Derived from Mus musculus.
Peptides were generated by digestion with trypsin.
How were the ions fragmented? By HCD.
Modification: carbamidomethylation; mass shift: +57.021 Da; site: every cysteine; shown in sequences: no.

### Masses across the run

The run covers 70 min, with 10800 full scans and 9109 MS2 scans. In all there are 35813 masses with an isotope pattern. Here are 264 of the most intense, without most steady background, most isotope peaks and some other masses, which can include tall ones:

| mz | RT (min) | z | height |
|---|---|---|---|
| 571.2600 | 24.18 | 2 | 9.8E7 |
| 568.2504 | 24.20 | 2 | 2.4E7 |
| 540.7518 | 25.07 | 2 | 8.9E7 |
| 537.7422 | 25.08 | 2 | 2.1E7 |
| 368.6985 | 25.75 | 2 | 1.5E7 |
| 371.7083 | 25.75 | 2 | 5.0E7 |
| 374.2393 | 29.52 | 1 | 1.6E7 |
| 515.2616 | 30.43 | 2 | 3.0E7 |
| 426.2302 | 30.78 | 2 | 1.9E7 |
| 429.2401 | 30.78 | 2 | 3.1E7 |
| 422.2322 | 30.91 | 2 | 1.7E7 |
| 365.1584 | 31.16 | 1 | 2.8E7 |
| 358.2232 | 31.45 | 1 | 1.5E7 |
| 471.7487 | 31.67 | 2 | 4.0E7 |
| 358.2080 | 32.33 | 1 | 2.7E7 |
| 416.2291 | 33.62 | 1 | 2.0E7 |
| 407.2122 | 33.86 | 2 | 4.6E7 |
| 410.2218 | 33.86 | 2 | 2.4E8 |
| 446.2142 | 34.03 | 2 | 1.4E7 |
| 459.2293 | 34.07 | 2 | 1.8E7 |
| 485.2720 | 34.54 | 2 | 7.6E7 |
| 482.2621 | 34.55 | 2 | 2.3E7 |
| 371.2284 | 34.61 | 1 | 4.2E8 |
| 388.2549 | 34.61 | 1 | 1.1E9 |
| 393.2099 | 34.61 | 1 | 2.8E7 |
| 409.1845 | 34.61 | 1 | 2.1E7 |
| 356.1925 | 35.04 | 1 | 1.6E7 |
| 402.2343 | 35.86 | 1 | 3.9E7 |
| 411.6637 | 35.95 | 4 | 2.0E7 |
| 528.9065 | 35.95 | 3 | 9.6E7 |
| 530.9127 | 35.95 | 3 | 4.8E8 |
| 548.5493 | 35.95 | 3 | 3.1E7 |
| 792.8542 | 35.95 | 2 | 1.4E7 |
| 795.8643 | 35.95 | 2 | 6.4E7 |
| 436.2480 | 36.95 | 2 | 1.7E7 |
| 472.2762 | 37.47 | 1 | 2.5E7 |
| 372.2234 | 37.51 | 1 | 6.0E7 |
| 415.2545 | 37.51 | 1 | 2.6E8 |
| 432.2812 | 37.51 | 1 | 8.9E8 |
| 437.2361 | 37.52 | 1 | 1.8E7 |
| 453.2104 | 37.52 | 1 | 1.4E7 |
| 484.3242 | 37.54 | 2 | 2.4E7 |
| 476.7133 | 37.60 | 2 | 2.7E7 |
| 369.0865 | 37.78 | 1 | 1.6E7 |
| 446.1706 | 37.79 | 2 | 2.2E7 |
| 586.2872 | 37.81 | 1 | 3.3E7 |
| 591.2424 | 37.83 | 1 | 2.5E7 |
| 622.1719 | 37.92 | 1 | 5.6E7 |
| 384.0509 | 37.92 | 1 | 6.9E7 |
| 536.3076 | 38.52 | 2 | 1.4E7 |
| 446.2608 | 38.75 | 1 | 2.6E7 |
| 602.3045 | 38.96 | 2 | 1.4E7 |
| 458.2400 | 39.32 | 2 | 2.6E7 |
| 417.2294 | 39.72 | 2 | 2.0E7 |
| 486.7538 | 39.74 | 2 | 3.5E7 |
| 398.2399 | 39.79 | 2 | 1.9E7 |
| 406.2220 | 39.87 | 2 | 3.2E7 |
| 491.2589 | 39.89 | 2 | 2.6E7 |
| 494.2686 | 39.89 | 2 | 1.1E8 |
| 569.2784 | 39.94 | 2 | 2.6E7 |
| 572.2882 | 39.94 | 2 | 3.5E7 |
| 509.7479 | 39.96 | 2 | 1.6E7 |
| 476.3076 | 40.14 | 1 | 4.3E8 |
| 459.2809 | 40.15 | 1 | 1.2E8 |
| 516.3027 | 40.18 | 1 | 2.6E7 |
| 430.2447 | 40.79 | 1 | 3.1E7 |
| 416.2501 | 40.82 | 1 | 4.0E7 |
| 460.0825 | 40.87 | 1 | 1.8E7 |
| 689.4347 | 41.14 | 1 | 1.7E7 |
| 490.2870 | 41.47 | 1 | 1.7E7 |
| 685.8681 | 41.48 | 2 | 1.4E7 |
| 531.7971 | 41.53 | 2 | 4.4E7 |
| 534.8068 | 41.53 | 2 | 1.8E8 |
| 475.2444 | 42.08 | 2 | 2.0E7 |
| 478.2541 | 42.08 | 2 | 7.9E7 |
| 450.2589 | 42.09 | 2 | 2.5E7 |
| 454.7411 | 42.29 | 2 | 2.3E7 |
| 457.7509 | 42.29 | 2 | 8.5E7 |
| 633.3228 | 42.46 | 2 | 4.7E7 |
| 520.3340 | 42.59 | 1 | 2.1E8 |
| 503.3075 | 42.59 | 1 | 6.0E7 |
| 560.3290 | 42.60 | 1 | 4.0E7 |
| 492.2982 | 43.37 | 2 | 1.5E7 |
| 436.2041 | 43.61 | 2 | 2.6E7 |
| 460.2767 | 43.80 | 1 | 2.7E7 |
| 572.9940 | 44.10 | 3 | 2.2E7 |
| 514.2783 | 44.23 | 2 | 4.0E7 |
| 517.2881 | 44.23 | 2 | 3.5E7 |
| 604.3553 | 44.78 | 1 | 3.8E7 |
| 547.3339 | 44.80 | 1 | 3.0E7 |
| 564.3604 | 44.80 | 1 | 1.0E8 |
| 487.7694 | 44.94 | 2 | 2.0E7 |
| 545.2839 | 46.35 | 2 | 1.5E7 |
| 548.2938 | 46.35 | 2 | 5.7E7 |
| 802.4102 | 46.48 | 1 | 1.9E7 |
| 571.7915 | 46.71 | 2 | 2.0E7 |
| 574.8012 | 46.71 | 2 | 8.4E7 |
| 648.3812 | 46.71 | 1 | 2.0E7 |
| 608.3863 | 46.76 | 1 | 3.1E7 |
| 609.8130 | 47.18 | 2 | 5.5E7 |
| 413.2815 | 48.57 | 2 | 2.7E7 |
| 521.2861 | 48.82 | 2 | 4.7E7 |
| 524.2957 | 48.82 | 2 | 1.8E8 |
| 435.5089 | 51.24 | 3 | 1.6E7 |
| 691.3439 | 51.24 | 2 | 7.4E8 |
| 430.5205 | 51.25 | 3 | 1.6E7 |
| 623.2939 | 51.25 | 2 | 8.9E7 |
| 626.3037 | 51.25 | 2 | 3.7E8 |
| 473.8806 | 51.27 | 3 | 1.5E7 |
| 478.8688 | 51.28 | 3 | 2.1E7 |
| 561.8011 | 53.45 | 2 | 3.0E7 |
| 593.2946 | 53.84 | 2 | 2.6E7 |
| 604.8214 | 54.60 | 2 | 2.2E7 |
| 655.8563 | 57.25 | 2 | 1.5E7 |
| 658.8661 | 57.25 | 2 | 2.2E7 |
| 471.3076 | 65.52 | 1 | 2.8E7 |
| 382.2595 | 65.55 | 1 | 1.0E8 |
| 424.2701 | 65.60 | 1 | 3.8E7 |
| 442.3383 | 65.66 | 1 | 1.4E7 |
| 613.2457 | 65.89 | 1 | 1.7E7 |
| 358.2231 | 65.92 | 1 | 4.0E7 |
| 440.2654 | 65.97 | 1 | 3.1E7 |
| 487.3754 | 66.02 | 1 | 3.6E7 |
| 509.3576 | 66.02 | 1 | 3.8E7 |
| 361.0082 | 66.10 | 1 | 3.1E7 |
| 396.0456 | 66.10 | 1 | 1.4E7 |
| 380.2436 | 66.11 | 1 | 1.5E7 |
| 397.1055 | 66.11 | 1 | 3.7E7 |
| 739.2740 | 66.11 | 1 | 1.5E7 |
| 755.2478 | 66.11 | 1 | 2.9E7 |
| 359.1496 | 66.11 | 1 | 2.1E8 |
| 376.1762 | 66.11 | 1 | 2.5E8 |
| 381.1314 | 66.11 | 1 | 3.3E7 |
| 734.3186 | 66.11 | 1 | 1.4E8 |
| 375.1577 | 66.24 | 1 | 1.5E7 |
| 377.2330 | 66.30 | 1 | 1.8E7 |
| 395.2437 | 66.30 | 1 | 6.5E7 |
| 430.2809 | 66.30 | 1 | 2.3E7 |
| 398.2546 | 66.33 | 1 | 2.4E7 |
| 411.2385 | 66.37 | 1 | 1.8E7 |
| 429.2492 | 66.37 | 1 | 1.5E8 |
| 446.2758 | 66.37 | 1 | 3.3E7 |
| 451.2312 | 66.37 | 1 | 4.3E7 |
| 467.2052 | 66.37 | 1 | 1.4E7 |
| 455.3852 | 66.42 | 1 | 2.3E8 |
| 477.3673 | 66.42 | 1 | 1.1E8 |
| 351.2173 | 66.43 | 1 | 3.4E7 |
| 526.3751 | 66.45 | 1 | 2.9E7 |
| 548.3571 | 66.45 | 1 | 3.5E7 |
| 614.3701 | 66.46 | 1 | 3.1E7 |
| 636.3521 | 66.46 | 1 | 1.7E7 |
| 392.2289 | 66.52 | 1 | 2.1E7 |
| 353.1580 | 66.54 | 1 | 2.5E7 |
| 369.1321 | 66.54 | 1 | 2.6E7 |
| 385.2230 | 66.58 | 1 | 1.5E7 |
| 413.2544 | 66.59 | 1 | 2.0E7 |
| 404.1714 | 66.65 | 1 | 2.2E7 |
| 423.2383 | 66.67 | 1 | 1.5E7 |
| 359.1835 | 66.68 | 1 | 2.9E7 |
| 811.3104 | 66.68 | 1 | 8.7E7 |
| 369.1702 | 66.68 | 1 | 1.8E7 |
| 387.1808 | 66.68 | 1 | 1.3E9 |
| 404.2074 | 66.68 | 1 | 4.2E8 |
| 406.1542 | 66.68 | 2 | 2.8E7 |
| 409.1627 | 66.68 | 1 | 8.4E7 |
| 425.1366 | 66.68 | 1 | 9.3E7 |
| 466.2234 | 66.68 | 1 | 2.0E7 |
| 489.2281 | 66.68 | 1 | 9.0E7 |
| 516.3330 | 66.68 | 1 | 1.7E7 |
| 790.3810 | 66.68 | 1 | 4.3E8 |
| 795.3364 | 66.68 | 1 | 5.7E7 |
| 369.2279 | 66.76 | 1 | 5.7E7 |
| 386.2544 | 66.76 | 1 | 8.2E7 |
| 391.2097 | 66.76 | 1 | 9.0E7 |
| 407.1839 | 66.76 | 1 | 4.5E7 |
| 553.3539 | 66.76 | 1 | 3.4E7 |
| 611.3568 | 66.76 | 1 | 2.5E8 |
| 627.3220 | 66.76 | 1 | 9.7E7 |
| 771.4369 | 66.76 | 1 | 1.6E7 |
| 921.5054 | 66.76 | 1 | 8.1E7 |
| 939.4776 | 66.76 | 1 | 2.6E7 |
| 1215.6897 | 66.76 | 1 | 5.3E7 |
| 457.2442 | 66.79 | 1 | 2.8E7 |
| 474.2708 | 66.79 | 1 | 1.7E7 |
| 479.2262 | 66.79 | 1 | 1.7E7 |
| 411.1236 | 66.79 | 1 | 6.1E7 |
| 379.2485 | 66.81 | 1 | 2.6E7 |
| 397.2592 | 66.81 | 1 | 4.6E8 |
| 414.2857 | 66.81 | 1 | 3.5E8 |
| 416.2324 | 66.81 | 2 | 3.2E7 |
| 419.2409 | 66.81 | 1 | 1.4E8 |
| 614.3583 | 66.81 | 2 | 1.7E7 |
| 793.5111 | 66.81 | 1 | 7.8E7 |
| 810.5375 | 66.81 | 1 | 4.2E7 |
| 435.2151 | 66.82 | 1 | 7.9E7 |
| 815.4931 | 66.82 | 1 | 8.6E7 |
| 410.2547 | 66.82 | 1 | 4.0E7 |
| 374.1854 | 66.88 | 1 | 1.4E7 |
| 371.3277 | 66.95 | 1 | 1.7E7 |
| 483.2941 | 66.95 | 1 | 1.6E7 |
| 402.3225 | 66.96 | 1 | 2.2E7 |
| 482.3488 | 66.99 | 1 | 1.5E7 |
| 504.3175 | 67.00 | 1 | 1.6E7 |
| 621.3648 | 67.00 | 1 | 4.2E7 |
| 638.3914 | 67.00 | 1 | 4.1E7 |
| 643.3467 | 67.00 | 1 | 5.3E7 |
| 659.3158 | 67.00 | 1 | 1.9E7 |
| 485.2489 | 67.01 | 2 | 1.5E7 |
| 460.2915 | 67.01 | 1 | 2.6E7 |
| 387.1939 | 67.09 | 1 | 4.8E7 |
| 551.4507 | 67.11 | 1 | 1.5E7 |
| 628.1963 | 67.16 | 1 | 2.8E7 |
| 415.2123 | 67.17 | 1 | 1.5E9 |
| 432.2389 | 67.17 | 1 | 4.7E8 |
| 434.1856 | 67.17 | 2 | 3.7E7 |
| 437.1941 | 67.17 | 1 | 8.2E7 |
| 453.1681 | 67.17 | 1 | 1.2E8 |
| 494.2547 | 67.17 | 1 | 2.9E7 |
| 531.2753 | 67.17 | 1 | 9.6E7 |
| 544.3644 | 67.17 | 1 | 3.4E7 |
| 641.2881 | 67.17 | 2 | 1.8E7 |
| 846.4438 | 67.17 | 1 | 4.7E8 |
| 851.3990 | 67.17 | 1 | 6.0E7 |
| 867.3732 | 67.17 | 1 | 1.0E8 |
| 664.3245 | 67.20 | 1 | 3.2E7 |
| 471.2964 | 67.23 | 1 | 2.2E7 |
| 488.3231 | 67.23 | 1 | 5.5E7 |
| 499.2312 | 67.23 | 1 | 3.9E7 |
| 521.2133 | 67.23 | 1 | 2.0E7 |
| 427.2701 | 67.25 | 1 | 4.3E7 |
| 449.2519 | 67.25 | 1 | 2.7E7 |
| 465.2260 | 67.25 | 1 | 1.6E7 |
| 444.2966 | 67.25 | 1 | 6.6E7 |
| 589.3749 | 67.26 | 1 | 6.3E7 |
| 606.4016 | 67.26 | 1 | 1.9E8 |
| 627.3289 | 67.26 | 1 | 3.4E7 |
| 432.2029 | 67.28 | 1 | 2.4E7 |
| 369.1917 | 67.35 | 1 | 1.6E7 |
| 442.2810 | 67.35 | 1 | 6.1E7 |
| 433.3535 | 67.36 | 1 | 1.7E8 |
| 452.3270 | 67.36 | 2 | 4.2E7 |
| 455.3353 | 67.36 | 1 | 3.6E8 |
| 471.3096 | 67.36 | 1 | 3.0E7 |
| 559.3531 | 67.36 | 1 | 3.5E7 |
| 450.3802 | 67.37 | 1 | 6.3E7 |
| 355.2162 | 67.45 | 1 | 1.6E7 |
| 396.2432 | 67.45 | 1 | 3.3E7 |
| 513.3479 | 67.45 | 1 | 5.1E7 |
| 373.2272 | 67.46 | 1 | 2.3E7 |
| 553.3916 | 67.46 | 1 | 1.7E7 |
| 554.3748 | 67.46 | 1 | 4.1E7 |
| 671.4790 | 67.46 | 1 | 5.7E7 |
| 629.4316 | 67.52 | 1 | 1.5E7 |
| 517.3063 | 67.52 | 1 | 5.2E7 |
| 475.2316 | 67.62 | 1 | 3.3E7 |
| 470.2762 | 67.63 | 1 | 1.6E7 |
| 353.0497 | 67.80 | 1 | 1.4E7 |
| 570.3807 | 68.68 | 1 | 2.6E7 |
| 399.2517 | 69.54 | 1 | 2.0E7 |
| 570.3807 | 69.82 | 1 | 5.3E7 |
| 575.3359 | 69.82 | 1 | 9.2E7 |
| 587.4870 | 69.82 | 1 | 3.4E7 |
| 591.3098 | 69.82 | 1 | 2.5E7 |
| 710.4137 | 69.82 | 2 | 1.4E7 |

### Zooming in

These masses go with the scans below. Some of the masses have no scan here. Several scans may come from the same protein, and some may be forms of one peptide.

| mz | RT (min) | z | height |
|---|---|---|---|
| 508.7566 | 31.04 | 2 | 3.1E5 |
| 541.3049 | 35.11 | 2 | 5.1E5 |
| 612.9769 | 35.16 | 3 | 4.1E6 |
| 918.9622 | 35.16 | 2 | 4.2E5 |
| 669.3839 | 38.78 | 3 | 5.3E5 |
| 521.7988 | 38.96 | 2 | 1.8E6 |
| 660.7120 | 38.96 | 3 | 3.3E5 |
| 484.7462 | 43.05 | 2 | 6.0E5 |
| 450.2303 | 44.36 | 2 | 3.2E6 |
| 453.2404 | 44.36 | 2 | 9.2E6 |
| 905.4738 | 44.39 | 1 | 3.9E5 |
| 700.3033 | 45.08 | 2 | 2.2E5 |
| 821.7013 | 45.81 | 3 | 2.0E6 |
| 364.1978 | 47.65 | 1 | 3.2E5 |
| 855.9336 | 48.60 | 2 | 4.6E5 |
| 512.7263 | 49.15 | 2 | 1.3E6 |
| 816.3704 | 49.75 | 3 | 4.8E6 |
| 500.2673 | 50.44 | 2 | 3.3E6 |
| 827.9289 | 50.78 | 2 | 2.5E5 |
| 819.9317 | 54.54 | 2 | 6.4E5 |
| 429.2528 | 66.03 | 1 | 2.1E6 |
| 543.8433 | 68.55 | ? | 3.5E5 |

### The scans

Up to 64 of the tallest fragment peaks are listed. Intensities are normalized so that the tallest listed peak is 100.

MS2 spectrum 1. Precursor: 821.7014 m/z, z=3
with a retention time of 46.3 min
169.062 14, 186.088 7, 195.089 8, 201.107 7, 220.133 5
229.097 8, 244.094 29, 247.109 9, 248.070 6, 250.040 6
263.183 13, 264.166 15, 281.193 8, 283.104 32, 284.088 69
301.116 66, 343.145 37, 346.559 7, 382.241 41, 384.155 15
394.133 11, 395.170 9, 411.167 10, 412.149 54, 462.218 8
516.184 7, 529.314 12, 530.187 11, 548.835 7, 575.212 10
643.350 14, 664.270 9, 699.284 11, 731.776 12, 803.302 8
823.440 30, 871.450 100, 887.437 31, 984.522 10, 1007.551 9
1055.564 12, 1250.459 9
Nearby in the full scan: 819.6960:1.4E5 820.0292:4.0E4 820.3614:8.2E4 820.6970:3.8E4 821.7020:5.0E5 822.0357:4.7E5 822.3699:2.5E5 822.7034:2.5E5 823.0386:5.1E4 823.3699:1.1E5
Assigned peaks: 281.193 y(2); 382.241 y(3); 529.314 y(4); 643.350 y(5); 871.450 y(7); 984.522 y(8); 1055.564 y(9); 186.088 b(2); 301.116 b(3); 263.183 y(2)-H2O; 264.166 y(2)-NH3; 169.062 b(2)-NH3; 283.104 b(3)-H2O; 284.088 b(3)-NH3; 411.167 b(4)-H2O; 412.149 b(4)-NH3; 575.212 b(5)-NH3; 731.776 b(13)-NH3++; 195.089 internal-GH; 244.094 internal-DQ; 248.070 internal-SC; 343.145 internal-PMN; 395.170 internal-GHEA
Proposed sequence: QGDQYSCM[+15.9949]VGHEALPMNFTQK[+6.0201]
Confidence in the match: good
Other contenders: none close

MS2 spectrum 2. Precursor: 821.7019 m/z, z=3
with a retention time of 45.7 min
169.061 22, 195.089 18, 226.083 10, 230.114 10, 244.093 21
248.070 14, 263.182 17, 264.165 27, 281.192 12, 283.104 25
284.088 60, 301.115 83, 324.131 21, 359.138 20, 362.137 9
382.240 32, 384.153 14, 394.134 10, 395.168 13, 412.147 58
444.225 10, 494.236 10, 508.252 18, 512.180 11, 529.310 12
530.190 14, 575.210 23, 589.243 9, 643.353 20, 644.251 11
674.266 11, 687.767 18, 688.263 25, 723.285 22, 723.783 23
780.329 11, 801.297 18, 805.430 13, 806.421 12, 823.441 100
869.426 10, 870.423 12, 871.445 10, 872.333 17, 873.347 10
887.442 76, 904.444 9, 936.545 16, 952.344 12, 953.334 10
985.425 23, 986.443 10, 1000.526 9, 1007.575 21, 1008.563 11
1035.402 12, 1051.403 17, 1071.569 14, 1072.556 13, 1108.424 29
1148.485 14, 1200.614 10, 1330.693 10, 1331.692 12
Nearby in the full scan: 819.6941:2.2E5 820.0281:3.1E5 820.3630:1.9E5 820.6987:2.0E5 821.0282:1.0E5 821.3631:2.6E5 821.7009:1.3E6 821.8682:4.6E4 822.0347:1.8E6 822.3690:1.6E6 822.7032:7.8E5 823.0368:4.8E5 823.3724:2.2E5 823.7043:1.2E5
The same precursor as scan 1. A modification may sit on another residue here, which would move the fragments between the two sites. The peaks in common include scan 1's b(3), y(2), y(3), y(4) and y(5).
Assigned peaks: 281.192 y(2); 382.240 y(3); 529.310 y(4); 643.353 y(5); 887.442 y(7); 444.225 y(7)++; 1000.526 y(8); 1071.569 y(9); 1200.614 y(10); 301.115 b(3); 263.182 y(2)-H2O; 264.165 y(2)-NH3; 823.441 y(7)-CH4SO; 869.426 y(7)-H2O; 870.423 y(7)-NH3; 1330.693 y(12)-CH4SO; 169.061 b(2)-NH3; 283.104 b(3)-H2O; 284.088 b(3)-NH3; 412.147 b(4)-NH3; 575.210 b(5)-NH3; 1051.403 b(9)-H2O; 1108.424 b(10)-H2O; 687.767 b(12)-H2O++; 688.263 b(12)-NH3++; 723.285 b(13)-H2O++; 723.783 b(13)-NH3++; 195.089 internal-GH; 230.114 internal-TQ; 244.093 internal-DQ; 248.070 internal-SC; 324.131 internal-GHE; 359.138 internal-PM[+15.9949]N; 395.168 internal-GHEA; 1331.692 y(12)-CH4SO isotope
Proposed sequence: QGDQYSCMVGHEALPM[+15.9949]NFTQK[+6.0201]
Confidence in the match: good
Other contenders: none close

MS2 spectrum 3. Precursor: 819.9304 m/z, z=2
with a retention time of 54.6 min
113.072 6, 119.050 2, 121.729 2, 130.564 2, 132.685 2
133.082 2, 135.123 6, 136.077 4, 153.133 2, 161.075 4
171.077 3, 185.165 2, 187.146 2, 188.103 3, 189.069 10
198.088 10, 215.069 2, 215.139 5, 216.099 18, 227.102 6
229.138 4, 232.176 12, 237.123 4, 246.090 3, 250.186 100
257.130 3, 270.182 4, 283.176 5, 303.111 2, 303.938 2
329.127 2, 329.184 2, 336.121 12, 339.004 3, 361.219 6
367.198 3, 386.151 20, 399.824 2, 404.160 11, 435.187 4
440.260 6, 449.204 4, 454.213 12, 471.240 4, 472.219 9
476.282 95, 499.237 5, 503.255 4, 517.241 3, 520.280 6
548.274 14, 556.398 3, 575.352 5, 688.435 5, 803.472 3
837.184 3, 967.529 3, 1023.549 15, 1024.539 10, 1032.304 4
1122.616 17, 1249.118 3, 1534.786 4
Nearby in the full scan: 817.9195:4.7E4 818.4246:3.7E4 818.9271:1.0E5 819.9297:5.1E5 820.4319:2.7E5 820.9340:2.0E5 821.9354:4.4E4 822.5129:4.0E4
Assigned peaks: 153.133 y(1); 250.186 y(2); 476.282 y(4); 575.352 y(5); 688.435 y(6); 1023.549 y(9); 1122.616 y(10); 189.069 b(2); 303.111 b(3); 404.160 b(4); 517.241 b(5); 135.123 y(1)-H2O; 232.176 y(2)-H2O; 361.219 y(3)-H2O; 386.151 b(4)-H2O; 499.237 b(5)-H2O; 161.075 a(2); 187.146 internal-TL-CO; 188.103 internal-NT-CO; 198.088 internal-NT-H2O; 215.139 internal-TL; 216.099 internal-NT; 227.102 internal-PE; 246.090 internal-MN; 270.182 internal-LVG; 329.184 internal-NTL; 336.121 internal-GYD; 435.187 internal-VGYD; 449.204 internal-GYDL; 136.077 imm(Y)
Proposed sequence: GMNTLVGYDLVPEPK[+6.0201]
Confidence in the match: firm
Other contenders: none close

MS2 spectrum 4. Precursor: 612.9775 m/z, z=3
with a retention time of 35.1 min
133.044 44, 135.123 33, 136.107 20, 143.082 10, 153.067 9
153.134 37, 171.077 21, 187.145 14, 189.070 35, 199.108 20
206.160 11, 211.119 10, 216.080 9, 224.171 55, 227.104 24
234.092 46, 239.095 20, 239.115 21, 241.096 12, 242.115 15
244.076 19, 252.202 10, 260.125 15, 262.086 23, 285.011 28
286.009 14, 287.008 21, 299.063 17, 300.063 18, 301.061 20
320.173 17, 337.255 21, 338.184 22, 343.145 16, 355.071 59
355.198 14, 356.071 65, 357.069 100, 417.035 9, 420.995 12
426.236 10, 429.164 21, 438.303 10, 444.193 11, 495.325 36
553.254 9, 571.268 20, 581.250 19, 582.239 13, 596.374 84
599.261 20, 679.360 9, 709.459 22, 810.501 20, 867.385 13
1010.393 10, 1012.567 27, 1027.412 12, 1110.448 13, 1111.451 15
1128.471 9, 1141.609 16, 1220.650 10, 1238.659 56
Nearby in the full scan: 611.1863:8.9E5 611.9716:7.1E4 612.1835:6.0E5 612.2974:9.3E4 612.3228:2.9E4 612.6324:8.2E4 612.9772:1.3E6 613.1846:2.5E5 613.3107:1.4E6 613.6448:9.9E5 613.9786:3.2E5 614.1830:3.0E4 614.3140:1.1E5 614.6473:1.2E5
Assigned peaks: 153.134 y(1); 224.171 y(2); 337.255 y(3); 438.303 y(4); 495.325 y(5); 596.374 y(6); 709.459 y(7); 810.501 y(8); 1012.567 y(10); 1141.609 y(11); 1238.659 y(12); 262.086 b(2); 599.261 b(5); 1027.412 b(9); 1128.471 b(10); 135.123 y(1)-H2O; 136.107 y(1)-NH3; 206.160 y(2)-H2O; 1220.650 y(12)-H2O; 679.360 y(13)-H2O++; 244.076 b(2)-H2O; 343.145 b(3)-H2O; 444.193 b(4)-H2O; 581.250 b(5)-H2O; 1110.448 b(10)-H2O; 133.044 a(1); 234.092 a(2); 571.268 a(5); 199.108 internal-PE-CO; 211.119 internal-TH-CO; 227.104 internal-PE; 239.115 internal-TH; 242.115 internal-TGT-H2O; 260.125 internal-TGT; 320.173 internal-VTH-H2O; 338.184 internal-VTH; 429.164 internal-PESD; 1111.451 b(10)-H2O isotope
Proposed sequence: CTVTHPESDTLTGTIAK[+6.0201]
Confidence in the match: firm
Other contenders: none close

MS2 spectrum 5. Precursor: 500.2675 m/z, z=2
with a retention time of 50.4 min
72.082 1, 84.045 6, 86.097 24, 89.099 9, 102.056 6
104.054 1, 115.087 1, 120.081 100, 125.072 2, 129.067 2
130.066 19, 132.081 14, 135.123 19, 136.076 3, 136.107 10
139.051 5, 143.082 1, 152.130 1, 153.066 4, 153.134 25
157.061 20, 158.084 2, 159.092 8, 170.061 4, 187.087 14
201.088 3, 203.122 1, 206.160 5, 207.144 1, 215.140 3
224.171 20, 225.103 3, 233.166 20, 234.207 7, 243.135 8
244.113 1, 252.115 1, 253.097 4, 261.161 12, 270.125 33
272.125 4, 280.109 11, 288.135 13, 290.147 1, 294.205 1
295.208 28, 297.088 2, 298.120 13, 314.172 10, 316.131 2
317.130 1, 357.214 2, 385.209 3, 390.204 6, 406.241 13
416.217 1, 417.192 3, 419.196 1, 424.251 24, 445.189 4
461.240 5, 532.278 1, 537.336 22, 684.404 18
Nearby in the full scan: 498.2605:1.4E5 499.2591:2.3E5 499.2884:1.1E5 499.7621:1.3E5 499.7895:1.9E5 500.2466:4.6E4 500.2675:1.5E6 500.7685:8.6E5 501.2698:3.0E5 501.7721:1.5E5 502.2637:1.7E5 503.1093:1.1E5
Assigned peaks: 153.134 y(1); 224.171 y(2); 295.208 y(3); 424.251 y(4); 537.336 y(5); 684.404 y(6); 316.131 b(2); 135.123 y(1)-H2O; 136.107 y(1)-NH3; 206.160 y(2)-H2O; 207.144 y(2)-NH3; 406.241 y(4)-H2O; 298.120 b(2)-H2O; 445.189 b(3)-H2O; 102.056 a(1); 288.135 a(2); 115.087 internal-AA-CO; 143.082 internal-AA; 201.088 internal-EA; 215.140 internal-LE-CO; 233.166 internal-FL-CO; 243.135 internal-LE; 261.161 internal-FL; 272.125 internal-EAA; 314.172 internal-LEA; 385.209 internal-LEAA; 390.204 internal-FLE; 461.240 internal-FLEA; 84.045 imm(E-H2O); 86.097 imm(L/I); 120.081 imm(F); 159.092 imm(W)
Proposed sequence: EWFLEAAK[+6.0201]
Confidence in the match: firm
Other contenders: none close

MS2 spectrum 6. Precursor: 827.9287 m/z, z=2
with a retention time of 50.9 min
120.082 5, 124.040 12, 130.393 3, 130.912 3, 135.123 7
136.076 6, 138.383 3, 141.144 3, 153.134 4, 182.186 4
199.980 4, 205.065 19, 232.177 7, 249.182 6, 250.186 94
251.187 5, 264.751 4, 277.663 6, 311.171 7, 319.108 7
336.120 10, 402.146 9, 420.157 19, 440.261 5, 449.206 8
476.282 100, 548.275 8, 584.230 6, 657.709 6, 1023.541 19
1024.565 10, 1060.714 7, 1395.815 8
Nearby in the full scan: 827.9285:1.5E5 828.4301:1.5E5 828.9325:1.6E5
Relative to scan 3, this peptide measures about 16.00 Da heavier. The peaks in common include that scan's y(1), y(2), y(4) and y(9). Shifted by that mass: scan 3's b(2) to 205.065, b(3) to 319.108, b(4) to 420.157.
Assigned peaks: 153.134 y(1); 250.186 y(2); 476.282 y(4); 1023.541 y(9); 205.065 b(2); 319.108 b(3); 420.157 b(4); 135.123 y(1)-H2O; 232.177 y(2)-H2O; 402.146 b(4)-H2O; 336.120 internal-GYD; 449.206 internal-GYDL; 136.076 imm(Y)
Proposed sequence: GM[+15.9949]NTLVGYDLVPEPK[+6.0201]
Confidence in the match: firm
Other contenders: none close

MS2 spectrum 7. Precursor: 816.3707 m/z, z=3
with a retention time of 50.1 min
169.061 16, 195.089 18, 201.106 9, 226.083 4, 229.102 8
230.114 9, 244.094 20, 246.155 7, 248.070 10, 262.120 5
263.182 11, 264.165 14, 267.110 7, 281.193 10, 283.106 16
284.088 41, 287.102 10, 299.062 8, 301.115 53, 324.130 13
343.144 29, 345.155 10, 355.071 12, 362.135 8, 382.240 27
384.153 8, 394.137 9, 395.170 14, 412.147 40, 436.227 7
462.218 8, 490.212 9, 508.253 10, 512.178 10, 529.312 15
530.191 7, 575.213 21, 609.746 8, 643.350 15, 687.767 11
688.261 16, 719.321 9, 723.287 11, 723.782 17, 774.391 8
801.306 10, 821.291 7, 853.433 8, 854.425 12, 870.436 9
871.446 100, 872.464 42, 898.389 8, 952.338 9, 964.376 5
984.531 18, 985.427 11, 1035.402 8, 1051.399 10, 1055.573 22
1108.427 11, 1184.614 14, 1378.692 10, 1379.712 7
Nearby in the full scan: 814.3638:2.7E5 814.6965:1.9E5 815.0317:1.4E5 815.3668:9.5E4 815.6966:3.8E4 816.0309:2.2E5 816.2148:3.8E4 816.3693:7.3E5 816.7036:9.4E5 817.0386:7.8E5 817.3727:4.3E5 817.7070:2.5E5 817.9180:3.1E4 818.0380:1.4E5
Against scan 1, this peptide measures about 15.99 Da lighter. Shared peaks include scan 1's b(3), y(2), y(3), y(4), y(5), y(7), y(8) and y(9).
Assigned peaks: 281.193 y(2); 382.240 y(3); 529.312 y(4); 643.350 y(5); 774.391 y(6); 871.446 y(7); 436.227 y(7)++; 984.531 y(8); 1055.573 y(9); 1184.614 y(10); 1378.692 y(12); 301.115 b(3); 263.182 y(2)-H2O; 264.165 y(2)-NH3; 853.433 y(7)-H2O; 854.425 y(7)-NH3; 169.061 b(2)-NH3; 283.106 b(3)-H2O; 284.088 b(3)-NH3; 412.147 b(4)-NH3; 575.213 b(5)-NH3; 821.291 b(7)-H2O; 952.338 b(8)-H2O; 1051.399 b(9)-H2O; 1108.427 b(10)-H2O; 687.767 b(12)-H2O++; 688.261 b(12)-NH3++; 723.287 b(13)-H2O++; 723.782 b(13)-NH3++; 195.089 internal-GH; 201.106 internal-PM-CO; 229.102 internal-PM; 230.114 internal-TQ; 244.094 internal-DQ; 248.070 internal-SC; 262.120 internal-NF; 267.110 internal-HE; 324.130 internal-GHE; 343.144 internal-PMN; 395.170 internal-GHEA; 490.212 internal-PMNF; 719.321 internal-PMNFTQ
Proposed sequence: QGDQYSCMVGHEALPMNFTQK[+6.0201]
Confidence in the match: firm
Other contenders: none close

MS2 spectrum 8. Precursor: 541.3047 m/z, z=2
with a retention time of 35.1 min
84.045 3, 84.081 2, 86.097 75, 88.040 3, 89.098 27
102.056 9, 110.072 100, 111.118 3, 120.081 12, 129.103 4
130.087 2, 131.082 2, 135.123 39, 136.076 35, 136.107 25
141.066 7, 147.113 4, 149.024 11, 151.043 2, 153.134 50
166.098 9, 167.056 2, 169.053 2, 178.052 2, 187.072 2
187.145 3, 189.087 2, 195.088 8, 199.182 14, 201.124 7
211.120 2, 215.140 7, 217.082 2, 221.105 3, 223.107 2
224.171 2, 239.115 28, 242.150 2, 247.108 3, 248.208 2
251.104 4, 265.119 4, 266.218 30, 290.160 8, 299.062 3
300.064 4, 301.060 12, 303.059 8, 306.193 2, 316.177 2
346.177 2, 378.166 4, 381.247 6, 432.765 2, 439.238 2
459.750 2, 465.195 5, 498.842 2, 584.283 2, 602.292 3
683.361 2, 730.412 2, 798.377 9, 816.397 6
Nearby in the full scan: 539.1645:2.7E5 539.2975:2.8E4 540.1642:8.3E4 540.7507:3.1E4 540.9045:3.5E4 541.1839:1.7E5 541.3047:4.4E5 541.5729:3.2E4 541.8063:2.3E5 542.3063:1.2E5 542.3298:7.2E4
Assigned peaks: 153.134 y(1); 266.218 y(2); 381.247 y(3); 730.412 y(6); 239.115 b(2); 602.292 b(5); 816.397 b(7); 135.123 y(1)-H2O; 136.107 y(1)-NH3; 248.208 y(2)-H2O; 221.105 b(2)-H2O; 584.283 b(5)-H2O; 683.361 b(6)-H2O; 798.377 b(7)-H2O; 211.120 a(2); 187.145 internal-TL-CO; 201.124 internal-LS; 215.140 internal-TL; 223.107 internal-SY-CO; 251.104 internal-SY; 378.166 internal-YVD; 86.097 imm(L/I); 88.040 imm(D); 110.072 imm(H); 136.076 imm(Y)
Proposed sequence: HTLSYVDIK[+6.0201]
Confidence in the match: firm
Other contenders: none close

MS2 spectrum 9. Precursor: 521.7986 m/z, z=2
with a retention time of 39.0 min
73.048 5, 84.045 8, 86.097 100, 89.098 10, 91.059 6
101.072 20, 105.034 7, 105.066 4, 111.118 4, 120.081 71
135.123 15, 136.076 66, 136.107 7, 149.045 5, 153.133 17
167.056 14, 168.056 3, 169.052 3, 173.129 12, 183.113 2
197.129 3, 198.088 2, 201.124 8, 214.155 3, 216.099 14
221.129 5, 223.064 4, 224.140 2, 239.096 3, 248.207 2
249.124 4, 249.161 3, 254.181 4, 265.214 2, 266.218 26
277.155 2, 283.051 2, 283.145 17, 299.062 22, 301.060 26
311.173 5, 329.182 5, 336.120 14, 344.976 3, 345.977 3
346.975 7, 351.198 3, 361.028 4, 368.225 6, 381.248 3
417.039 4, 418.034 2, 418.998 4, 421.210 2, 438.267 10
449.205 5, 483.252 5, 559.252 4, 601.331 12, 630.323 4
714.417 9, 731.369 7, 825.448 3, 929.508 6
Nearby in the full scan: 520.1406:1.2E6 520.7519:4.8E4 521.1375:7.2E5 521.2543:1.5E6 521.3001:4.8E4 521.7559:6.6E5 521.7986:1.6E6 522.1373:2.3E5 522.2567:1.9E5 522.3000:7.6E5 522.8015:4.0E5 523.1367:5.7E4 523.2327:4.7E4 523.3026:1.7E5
Assigned peaks: 153.133 y(1); 266.218 y(2); 381.248 y(3); 438.267 y(4); 601.331 y(5); 714.417 y(6); 929.508 y(8); 201.124 b(2); 329.182 b(3); 135.123 y(1)-H2O; 136.107 y(1)-NH3; 248.207 y(2)-H2O; 825.448 y(7)-NH3; 183.113 b(2)-H2O; 311.173 b(3)-H2O; 173.129 a(2); 198.088 internal-SQ-H2O; 216.099 internal-SQ; 249.161 internal-LY-CO; 277.155 internal-LY; 336.120 internal-YGD; 449.205 internal-LYGD; 84.045 imm(Q-NH3); 86.097 imm(L/I); 101.072 imm(Q); 136.076 imm(Y)
Proposed sequence: ISQLYGDLK[+6.0201]
Confidence in the match: firm
Other contenders: none close

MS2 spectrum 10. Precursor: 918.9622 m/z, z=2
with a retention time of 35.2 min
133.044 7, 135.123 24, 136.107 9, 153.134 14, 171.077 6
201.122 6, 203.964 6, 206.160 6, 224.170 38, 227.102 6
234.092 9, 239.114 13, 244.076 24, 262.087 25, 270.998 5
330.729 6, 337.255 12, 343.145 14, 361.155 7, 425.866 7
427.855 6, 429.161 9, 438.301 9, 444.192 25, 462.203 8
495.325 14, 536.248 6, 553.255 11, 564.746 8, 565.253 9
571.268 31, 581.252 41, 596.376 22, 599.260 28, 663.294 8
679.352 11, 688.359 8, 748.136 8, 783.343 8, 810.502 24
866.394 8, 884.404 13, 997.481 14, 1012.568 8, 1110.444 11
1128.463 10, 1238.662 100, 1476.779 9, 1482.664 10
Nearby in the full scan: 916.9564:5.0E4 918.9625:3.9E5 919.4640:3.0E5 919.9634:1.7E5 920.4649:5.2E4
The same neutral mass as scan 4, in a different charge state and at about the same time. The peaks in common include that scan's y(2), y(3), y(4), y(5), y(6), y(8), y(10) and y(12).
Assigned peaks: 153.134 y(1); 224.170 y(2); 337.255 y(3); 438.301 y(4); 495.325 y(5); 596.376 y(6); 810.502 y(8); 1012.568 y(10); 1238.662 y(12); 688.359 y(13)++; 1476.779 y(14); 262.087 b(2); 361.155 b(3); 462.203 b(4); 599.260 b(5); 1128.463 b(10); 564.746 b(10)++; 135.123 y(1)-H2O; 136.107 y(1)-NH3; 206.160 y(2)-H2O; 679.352 y(13)-H2O++; 244.076 b(2)-H2O; 343.145 b(3)-H2O; 444.192 b(4)-H2O; 581.252 b(5)-H2O; 1110.444 b(10)-H2O; 1482.664 b(14)-H2O; 133.044 a(1); 234.092 a(2); 571.268 a(5); 201.122 internal-TV; 227.102 internal-PE; 239.114 internal-TH; 429.161 internal-PESD; 565.253 b(10)++ isotope
Proposed sequence: CTVTHPESDTLTGTIAK[+6.0201]
Confidence in the match: firm
Other contenders: none close

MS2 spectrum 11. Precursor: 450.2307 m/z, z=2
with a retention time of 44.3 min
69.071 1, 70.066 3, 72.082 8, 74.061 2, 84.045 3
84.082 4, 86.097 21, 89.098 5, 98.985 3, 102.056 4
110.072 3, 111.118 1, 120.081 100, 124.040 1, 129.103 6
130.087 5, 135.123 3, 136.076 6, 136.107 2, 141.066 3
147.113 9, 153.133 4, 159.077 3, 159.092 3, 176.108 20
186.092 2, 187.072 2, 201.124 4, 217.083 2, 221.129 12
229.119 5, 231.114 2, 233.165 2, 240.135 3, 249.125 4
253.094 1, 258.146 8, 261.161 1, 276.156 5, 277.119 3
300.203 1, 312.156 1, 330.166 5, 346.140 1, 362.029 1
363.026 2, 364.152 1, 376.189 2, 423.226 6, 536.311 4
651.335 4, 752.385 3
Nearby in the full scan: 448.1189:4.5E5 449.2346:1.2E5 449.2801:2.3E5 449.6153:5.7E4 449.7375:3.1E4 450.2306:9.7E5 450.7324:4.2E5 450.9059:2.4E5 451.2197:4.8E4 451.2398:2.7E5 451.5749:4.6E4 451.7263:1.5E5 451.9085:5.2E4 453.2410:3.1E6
Assigned peaks: 147.113 y(1); 276.156 y(2); 423.226 y(3); 536.311 y(4); 651.335 y(5); 752.385 y(6); 249.125 b(2); 364.152 b(3); 129.103 y(1)-H2O; 130.087 y(1)-NH3; 258.146 y(2)-H2O; 231.114 b(2)-H2O; 346.140 b(3)-H2O; 221.129 a(2); 201.124 internal-DL-CO; 217.083 internal-TD; 229.119 internal-DL; 233.165 internal-LF-CO; 261.161 internal-LF; 277.119 internal-FE; 312.156 internal-TDL-H2O; 330.166 internal-TDL; 376.189 internal-DLF; 74.061 imm(T); 84.045 imm(E-H2O); 84.082 imm(K-NH3); 86.097 imm(L/I); 102.056 imm(E); 120.081 imm(F)
Proposed sequence: FTDLFEK
Confidence in the match: firm
Other contenders: none close

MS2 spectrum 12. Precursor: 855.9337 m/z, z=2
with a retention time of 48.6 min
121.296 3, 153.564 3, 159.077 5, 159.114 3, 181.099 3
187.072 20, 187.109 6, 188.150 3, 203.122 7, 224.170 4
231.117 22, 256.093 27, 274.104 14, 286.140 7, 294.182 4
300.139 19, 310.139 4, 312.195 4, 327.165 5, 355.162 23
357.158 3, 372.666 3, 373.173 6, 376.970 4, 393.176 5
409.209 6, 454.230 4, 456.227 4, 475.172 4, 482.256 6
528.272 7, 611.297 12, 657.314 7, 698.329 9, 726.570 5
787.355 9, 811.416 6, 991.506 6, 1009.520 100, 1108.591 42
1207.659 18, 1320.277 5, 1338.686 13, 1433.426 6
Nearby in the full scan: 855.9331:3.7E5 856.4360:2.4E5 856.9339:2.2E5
Assigned peaks: 224.170 y(2); 482.256 y(4); 611.297 y(5); 698.329 y(6); 811.416 y(7); 1009.520 y(9); 1108.591 y(10); 1207.659 y(11); 1338.686 y(12); 187.072 b(2); 274.104 b(3); 373.173 b(4); 991.506 y(9)-H2O; 256.093 b(3)-H2O; 355.162 b(4)-H2O; 159.077 a(2); 159.114 internal-SV-CO; 187.109 internal-SV; 203.122 internal-VM-CO; 231.117 internal-VM; 294.182 internal-PTL-H2O; 312.195 internal-PTL; 657.314 internal-PTLSEE
Proposed sequence: GESVMVVPTLSEEEAK[+6.0201]
Confidence in the match: firm
Other contenders: none close

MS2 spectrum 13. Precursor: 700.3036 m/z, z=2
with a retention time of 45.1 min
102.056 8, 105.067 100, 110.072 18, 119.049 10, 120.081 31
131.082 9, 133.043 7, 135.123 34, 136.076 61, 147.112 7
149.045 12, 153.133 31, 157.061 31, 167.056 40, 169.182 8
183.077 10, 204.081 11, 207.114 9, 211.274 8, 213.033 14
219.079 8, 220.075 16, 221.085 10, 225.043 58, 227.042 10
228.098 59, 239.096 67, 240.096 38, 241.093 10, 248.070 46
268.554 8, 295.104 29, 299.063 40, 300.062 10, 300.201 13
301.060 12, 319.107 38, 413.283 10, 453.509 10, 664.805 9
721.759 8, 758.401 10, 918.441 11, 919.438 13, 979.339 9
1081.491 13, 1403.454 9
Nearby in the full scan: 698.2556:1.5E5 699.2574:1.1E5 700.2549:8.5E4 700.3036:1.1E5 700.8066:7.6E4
Assigned peaks: 153.133 y(1); 300.201 y(2); 413.283 y(3); 758.401 y(6); 918.441 y(7); 1081.491 y(8); 248.070 b(2); 319.107 b(3); 135.123 y(1)-H2O; 220.075 a(2); 102.056 imm(E); 120.081 imm(F); 133.043 imm(C(cam)); 136.076 imm(Y)
Proposed sequence: SCAYCTDELFK[+6.0201]
Confidence in the match: firm
Other contenders: none close

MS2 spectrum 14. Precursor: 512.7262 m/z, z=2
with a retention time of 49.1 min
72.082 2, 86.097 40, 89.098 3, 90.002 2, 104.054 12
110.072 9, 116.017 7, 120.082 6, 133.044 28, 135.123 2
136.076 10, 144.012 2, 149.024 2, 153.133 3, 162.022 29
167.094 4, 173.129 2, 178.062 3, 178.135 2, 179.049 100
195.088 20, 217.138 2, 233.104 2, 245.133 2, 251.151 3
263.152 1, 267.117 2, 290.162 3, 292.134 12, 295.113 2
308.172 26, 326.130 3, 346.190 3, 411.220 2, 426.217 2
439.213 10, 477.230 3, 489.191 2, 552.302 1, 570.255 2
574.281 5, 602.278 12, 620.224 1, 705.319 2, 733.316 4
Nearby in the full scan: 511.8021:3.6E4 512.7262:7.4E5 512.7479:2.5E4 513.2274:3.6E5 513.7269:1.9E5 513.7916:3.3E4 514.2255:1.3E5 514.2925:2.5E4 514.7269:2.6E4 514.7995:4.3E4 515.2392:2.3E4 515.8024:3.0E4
Assigned peaks: 179.049 y(1); 292.134 y(2); 195.088 b(2); 308.172 b(3); 439.213 b(4); 602.278 b(5); 733.316 b(6); 290.162 b(3)-H2O; 167.094 a(2); 411.220 a(4); 574.281 a(5); 705.319 a(6); 217.138 internal-LM-CO; 245.133 internal-LM; 251.151 internal-HL; 267.117 internal-MY-CO; 295.113 internal-MY; 86.097 imm(L/I); 104.054 imm(M); 110.072 imm(H); 133.044 imm(C(cam)); 136.076 imm(Y)
Proposed sequence: GHLMYMLC
Confidence in the match: firm
Other contenders: none close

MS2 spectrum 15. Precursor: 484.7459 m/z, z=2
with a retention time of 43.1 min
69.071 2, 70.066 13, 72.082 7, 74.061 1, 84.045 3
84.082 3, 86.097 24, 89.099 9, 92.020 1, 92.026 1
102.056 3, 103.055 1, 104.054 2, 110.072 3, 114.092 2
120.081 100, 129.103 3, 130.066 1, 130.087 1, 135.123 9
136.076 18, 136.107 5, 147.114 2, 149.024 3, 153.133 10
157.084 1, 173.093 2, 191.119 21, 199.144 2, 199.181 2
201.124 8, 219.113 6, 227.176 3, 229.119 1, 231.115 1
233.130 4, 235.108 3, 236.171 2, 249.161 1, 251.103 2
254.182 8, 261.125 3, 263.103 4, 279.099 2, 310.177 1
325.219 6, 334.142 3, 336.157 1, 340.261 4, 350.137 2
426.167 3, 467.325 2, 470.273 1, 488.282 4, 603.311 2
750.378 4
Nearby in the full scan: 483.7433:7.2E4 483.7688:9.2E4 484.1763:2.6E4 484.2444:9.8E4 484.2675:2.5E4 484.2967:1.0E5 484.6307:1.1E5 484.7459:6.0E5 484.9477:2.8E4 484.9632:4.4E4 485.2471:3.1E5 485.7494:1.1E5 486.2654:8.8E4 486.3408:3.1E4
Assigned peaks: 153.133 y(1); 254.182 y(2); 325.219 y(3); 488.282 y(4); 603.311 y(5); 750.378 y(6); 219.113 b(2); 135.123 y(1)-H2O; 136.107 y(1)-NH3; 236.171 y(2)-H2O; 470.273 y(4)-H2O; 191.119 a(2); 173.093 internal-AT; 235.108 internal-YA; 251.103 internal-DY-CO; 263.103 internal-FD; 279.099 internal-DY; 334.142 internal-AFD; 336.157 internal-YAT; 350.137 internal-DYA; 426.167 internal-FDY; 74.061 imm(T); 120.081 imm(F); 136.076 imm(Y)
Proposed sequence: FAFDYATK[+6.0201]
Confidence in the match: firm
Other contenders: none close

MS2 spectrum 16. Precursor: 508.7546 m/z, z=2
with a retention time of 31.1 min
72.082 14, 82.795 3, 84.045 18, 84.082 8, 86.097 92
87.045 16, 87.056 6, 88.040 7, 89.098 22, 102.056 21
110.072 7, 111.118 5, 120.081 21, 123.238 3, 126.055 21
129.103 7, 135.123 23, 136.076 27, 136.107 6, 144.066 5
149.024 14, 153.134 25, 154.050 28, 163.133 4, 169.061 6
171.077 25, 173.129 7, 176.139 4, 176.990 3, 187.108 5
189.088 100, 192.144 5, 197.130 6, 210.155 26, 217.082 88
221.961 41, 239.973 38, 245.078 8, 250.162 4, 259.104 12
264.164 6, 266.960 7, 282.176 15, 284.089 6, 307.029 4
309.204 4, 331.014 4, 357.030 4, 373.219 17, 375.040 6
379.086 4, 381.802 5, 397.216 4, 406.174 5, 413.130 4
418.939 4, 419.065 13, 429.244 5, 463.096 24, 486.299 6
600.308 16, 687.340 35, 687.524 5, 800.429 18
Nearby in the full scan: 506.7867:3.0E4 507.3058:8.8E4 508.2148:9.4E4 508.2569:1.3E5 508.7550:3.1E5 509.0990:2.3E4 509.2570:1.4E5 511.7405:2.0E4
Assigned peaks: 153.134 y(1); 282.176 y(2); 429.244 y(3); 600.308 y(5); 687.340 y(6); 800.429 y(7); 217.082 b(2); 135.123 y(1)-H2O; 136.107 y(1)-NH3; 264.164 y(2)-H2O; 189.088 a(2); 259.104 internal-SGN; 406.174 internal-SGNF; 84.045 imm(E-H2O); 86.097 imm(L/I); 87.056 imm(N); 102.056 imm(E); 120.081 imm(F)
Proposed sequence: SELSGNFEK[+6.0201]
Confidence in the match: firm
Other contenders: none close

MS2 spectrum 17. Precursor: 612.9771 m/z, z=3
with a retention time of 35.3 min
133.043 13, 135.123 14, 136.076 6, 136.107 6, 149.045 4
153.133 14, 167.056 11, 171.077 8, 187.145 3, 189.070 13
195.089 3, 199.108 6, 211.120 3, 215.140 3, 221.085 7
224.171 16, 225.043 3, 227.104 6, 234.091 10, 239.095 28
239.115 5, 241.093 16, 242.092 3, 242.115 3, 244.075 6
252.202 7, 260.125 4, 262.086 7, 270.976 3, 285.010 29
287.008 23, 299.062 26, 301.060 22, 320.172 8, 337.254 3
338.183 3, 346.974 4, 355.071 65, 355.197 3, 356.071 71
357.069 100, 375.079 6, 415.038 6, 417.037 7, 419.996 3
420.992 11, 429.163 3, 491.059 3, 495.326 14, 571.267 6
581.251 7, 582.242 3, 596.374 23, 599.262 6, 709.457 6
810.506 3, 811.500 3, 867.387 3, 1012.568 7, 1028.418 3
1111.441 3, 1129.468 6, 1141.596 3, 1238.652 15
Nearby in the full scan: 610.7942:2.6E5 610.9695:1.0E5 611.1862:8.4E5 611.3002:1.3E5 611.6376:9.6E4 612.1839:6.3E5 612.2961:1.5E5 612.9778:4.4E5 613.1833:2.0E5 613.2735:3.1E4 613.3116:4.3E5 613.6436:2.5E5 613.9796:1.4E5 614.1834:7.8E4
Same neutral mass as scan 10, at another charge and at about the same time. Recurring here: scan 10's y(1), y(2), y(3), y(5), y(6), y(8), y(10) and y(12).
Assigned peaks: 153.133 y(1); 224.171 y(2); 337.254 y(3); 495.326 y(5); 596.374 y(6); 709.457 y(7); 810.506 y(8); 1012.568 y(10); 1141.596 y(11); 1238.652 y(12); 262.086 b(2); 599.262 b(5); 135.123 y(1)-H2O; 136.107 y(1)-NH3; 244.075 b(2)-H2O; 581.251 b(5)-H2O; 133.043 a(1); 234.091 a(2); 571.267 a(5); 242.115 internal-TGT-H2O; 260.125 internal-TGT; 320.172 internal-VTH-H2O; 338.183 internal-VTH; 429.163 internal-PESD
Proposed sequence: CTVTHPESDTLTGTIAK[+6.0201]
Confidence in the match: firm
Other contenders: none close

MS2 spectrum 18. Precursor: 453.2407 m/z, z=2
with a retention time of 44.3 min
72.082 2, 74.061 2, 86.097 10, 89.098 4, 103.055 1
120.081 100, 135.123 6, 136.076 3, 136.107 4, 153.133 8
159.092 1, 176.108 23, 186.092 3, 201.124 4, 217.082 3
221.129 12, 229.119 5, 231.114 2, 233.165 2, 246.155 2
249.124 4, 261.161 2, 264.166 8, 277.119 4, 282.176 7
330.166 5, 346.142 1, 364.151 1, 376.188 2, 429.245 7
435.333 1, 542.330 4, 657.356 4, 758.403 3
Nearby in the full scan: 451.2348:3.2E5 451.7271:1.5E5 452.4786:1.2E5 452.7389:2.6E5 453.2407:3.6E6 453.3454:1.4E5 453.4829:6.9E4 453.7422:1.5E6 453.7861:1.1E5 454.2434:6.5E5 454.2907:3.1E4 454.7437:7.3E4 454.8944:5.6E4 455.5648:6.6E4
Relative to scan 11, this peptide measures about 6.02 Da heavier. The peaks in common include that scan's b(2) and b(3). Shifted by that mass: that scan's y(1) to 153.133, y(2) to 282.176, y(3) to 429.245, y(4) to 542.330, y(5) to 657.356.
Assigned peaks: 153.133 y(1); 282.176 y(2); 429.245 y(3); 542.330 y(4); 657.356 y(5); 758.403 y(6); 249.124 b(2); 364.151 b(3); 135.123 y(1)-H2O; 136.107 y(1)-NH3; 264.166 y(2)-H2O; 231.114 b(2)-H2O; 346.142 b(3)-H2O; 221.129 a(2); 201.124 internal-DL-CO; 217.082 internal-TD; 229.119 internal-DL; 233.165 internal-LF-CO; 261.161 internal-LF; 277.119 internal-FE; 330.166 internal-TDL; 376.188 internal-DLF; 74.061 imm(T); 86.097 imm(L/I); 120.081 imm(F)
Proposed sequence: FTDLFEK[+6.0201]
Confidence in the match: firm
Other contenders: none close

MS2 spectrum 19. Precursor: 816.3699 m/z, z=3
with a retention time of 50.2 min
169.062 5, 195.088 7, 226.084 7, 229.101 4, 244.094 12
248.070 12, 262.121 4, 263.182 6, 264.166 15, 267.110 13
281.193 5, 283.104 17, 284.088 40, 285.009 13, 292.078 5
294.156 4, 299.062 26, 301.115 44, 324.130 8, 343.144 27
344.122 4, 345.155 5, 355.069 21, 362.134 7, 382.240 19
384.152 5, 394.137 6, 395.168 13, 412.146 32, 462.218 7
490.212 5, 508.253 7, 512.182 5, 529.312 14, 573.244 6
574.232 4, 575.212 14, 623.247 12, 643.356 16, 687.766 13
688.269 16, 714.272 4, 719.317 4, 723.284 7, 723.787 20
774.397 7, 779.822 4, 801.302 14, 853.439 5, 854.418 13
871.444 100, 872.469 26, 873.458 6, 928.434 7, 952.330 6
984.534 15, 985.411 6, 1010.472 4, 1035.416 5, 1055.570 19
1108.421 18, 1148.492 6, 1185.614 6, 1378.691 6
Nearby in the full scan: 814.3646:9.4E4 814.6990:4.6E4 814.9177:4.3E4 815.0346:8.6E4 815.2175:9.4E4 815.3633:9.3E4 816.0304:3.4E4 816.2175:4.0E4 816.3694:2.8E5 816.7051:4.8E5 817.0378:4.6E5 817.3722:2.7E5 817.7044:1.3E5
Same precursor as scan 7 and at about the same time. The peaks in common include that scan's y(3), y(4), y(5), y(6), y(7), y(8), y(9) and y(12).
Assigned peaks: 281.193 y(2); 382.240 y(3); 529.312 y(4); 643.356 y(5); 774.397 y(6); 871.444 y(7); 984.534 y(8); 1055.570 y(9); 1378.691 y(12); 928.434 y(16)++; 301.115 b(3); 263.182 y(2)-H2O; 264.166 y(2)-NH3; 853.439 y(7)-H2O; 854.418 y(7)-NH3; 169.062 b(2)-NH3; 283.104 b(3)-H2O; 284.088 b(3)-NH3; 412.146 b(4)-NH3; 574.232 b(5)-H2O; 575.212 b(5)-NH3; 952.330 b(8)-H2O; 1108.421 b(10)-H2O; 623.247 b(11)-H2O++; 687.766 b(12)-H2O++; 688.269 b(12)-NH3++; 723.284 b(13)-H2O++; 723.787 b(13)-NH3++; 779.822 b(14)-H2O++; 195.088 internal-GH; 229.101 internal-PM; 244.094 internal-DQ; 248.070 internal-SC; 262.121 internal-NF; 267.110 internal-HE; 292.078 internal-CM; 294.156 internal-VGH; 324.130 internal-GHE; 343.144 internal-PMN; 395.168 internal-GHEA; 490.212 internal-PMNF; 719.317 internal-PMNFTQ
Proposed sequence: QGDQYSCMVGHEALPMNFTQK[+6.0201]
Confidence in the match: firm
Other contenders: none close

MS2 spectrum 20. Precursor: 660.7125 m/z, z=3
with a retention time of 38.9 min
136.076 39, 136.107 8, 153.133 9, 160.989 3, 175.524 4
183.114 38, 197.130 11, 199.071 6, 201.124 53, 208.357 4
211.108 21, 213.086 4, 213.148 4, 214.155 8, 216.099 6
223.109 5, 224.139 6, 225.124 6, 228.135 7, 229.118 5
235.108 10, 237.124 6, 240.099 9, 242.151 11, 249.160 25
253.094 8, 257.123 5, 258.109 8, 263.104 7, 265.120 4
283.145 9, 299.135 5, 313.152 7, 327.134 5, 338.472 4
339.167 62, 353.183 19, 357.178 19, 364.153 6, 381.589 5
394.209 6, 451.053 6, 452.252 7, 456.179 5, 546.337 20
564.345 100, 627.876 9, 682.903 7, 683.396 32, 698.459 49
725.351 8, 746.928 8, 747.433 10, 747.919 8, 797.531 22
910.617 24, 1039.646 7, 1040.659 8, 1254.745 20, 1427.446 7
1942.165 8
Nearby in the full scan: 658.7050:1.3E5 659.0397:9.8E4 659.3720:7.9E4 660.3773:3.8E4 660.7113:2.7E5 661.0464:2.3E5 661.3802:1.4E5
Assigned peaks: 153.133 y(1); 564.345 y(6); 698.459 y(7); 797.531 y(8); 910.617 y(9); 1039.646 y(10); 1254.745 y(13); 627.876 y(13)++; 229.118 b(2); 357.178 b(3); 136.107 y(1)-NH3; 546.337 y(6)-H2O; 682.903 y(14)-H2O++; 683.396 y(14)-NH3++; 746.928 y(15)-H2O++; 211.108 b(2)-H2O; 339.167 b(3)-H2O; 452.252 b(4)-H2O; 201.124 a(2); 214.155 internal-QL-CO; 216.099 internal-QS; 228.135 internal-VQ; 240.099 internal-GAE-H2O; 242.151 internal-QL; 257.123 internal-QQ; 258.109 internal-GAE; 313.152 internal-PGAS; 747.433 y(15)-H2O++ isotope
Proposed sequence: EVQLQQSGAELVK[+6.0201]PGASVK[+6.0201]
Confidence in the match: firm
Other contenders: none close

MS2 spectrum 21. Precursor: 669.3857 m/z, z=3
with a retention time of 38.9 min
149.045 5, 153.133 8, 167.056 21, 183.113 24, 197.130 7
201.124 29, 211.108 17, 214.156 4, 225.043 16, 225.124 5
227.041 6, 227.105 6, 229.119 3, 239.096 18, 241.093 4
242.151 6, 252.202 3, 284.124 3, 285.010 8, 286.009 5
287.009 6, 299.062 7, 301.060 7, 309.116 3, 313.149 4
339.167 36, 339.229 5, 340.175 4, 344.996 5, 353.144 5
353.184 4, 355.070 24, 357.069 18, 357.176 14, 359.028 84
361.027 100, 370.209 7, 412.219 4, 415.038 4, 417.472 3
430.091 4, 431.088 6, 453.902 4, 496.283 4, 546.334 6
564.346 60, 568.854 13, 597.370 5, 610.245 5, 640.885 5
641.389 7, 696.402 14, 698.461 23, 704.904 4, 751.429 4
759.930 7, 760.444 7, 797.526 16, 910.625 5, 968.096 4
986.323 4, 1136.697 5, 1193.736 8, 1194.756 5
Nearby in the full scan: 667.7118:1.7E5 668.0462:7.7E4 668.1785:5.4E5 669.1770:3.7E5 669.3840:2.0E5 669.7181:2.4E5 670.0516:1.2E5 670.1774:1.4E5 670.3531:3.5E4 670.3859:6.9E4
Assigned peaks: 153.133 y(1); 252.202 y(2); 339.229 y(3); 564.346 y(6); 698.461 y(7); 797.526 y(8); 910.625 y(9); 1136.697 y(11); 568.854 y(11)++; 1193.736 y(12); 597.370 y(12)++; 640.885 y(13)++; 704.904 y(14)++; 229.119 b(2); 357.176 b(3); 546.334 y(6)-H2O; 696.402 y(14)-NH3++; 759.930 y(15)-H2O++; 760.444 y(15)-NH3++; 211.108 b(2)-H2O; 339.167 b(3)-H2O; 201.124 a(2); 284.124 internal-GPE; 313.149 internal-PGAS; 370.209 internal-QLQ; 412.219 internal-PGASV; 641.389 y(13)++ isotope
Proposed sequence: EVQLQQSGPELVK[+6.0201]PGASVK[+6.0201]
Confidence in the match: firm
Other contenders: none close

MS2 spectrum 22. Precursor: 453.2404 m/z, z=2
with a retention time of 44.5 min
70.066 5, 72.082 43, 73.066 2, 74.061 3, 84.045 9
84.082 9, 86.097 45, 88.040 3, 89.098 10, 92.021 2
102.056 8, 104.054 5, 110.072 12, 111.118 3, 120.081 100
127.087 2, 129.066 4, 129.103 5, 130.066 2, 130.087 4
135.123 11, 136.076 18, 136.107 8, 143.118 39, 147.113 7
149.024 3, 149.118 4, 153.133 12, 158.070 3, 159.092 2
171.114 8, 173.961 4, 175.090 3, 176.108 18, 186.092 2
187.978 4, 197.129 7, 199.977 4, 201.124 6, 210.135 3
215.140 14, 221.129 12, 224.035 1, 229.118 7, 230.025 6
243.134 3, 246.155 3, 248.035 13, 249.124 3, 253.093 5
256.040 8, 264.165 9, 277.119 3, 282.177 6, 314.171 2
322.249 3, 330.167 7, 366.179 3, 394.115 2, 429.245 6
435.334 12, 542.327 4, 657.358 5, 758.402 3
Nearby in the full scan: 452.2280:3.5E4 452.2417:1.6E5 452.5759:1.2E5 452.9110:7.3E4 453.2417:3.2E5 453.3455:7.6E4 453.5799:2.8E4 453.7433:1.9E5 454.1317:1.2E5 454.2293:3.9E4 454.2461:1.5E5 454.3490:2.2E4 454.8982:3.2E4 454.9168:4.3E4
Same precursor as scan 18 and at about the same time. The peaks in common include scan 18's b(2), y(1), y(2), y(3), y(4), y(5) and y(6).
Assigned peaks: 153.133 y(1); 282.177 y(2); 429.245 y(3); 542.327 y(4); 657.358 y(5); 758.402 y(6); 249.124 b(2); 135.123 y(1)-H2O; 136.107 y(1)-NH3; 264.165 y(2)-H2O; 221.129 a(2); 330.167 internal-TDL; 74.061 imm(T); 84.045 imm(E-H2O); 86.097 imm(L/I); 88.040 imm(D); 102.056 imm(E); 120.081 imm(F)
Proposed sequence: FTDLFEK[+6.0201]
Confidence in the match: good
Other contenders: none close

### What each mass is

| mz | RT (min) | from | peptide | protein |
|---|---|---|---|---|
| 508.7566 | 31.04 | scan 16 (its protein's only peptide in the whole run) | SELSGNFEK[+6.0201] | Anxa11 (rests on one peptide) |
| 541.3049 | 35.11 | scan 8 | HTLSYVDIK[+6.0201] | Sdha |
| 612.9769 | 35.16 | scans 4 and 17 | CTVTHPESDTLTGTIAK[+6.0201] | Igh |
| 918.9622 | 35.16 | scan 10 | CTVTHPESDTLTGTIAK[+6.0201] | Igh |
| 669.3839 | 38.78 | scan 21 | EVQLQQSGPELVK[+6.0201]PGASVK[+6.0201] | a variant or close relative of Igh |
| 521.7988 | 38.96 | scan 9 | ISQLYGDLK[+6.0201] | Sdha |
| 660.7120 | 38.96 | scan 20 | EVQLQQSGAELVK[+6.0201]PGASVK[+6.0201] | Igh |
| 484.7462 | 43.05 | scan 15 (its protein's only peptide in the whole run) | FAFDYATK[+6.0201] | Idh3b (rests on one peptide) |
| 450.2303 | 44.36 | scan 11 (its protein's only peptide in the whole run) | FTDLFEK | Pdcd6ip (rests on one peptide) |
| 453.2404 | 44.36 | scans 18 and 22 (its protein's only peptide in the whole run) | FTDLFEK[+6.0201] | Pdcd6ip (rests on one peptide) |
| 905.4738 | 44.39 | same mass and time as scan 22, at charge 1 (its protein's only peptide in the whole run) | FTDLFEK[+6.0201] | Pdcd6ip (rests on one peptide) |
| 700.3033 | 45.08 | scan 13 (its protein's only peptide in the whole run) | SCAYCTDELFK[+6.0201] | Itgb4 (rests on one peptide) |
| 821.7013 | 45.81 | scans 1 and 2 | QGDQYSCM[+15.9949]VGHEALPMNFTQK[+6.0201] | Igh |
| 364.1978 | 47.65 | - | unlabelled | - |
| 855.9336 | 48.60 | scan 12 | GESVMVVPTLSEEEAK[+6.0201] | Prdx6 |
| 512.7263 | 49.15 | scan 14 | GHLMYMLC | Defa30 |
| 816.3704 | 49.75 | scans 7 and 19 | QGDQYSCMVGHEALPMNFTQK[+6.0201] | Igh |
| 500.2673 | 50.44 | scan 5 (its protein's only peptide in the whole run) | EWFLEAAK[+6.0201] | Gpi (rests on one peptide) |
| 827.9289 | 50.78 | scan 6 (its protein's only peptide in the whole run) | GM[+15.9949]NTLVGYDLVPEPK[+6.0201] | Cox5a (rests on one peptide) |
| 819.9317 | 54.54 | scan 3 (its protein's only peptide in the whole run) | GMNTLVGYDLVPEPK[+6.0201] | Cox5a (rests on one peptide) |
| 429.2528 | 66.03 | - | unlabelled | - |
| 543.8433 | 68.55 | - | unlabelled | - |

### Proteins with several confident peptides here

- Scans 1, 2, 4, 7, 10, 17, 19, 20 and 21: 4 peptides of Igh protein (Igh, Q58E61) or of its close relatives.
- Scans 8 and 9: 2 peptides of Succinate dehydrogenase [ubiquinone] flavoprotein subunit, mitochondrial (Sdha, Q8K2B3). These scans cover residues 539-547 and 625-633 of its 664 residues.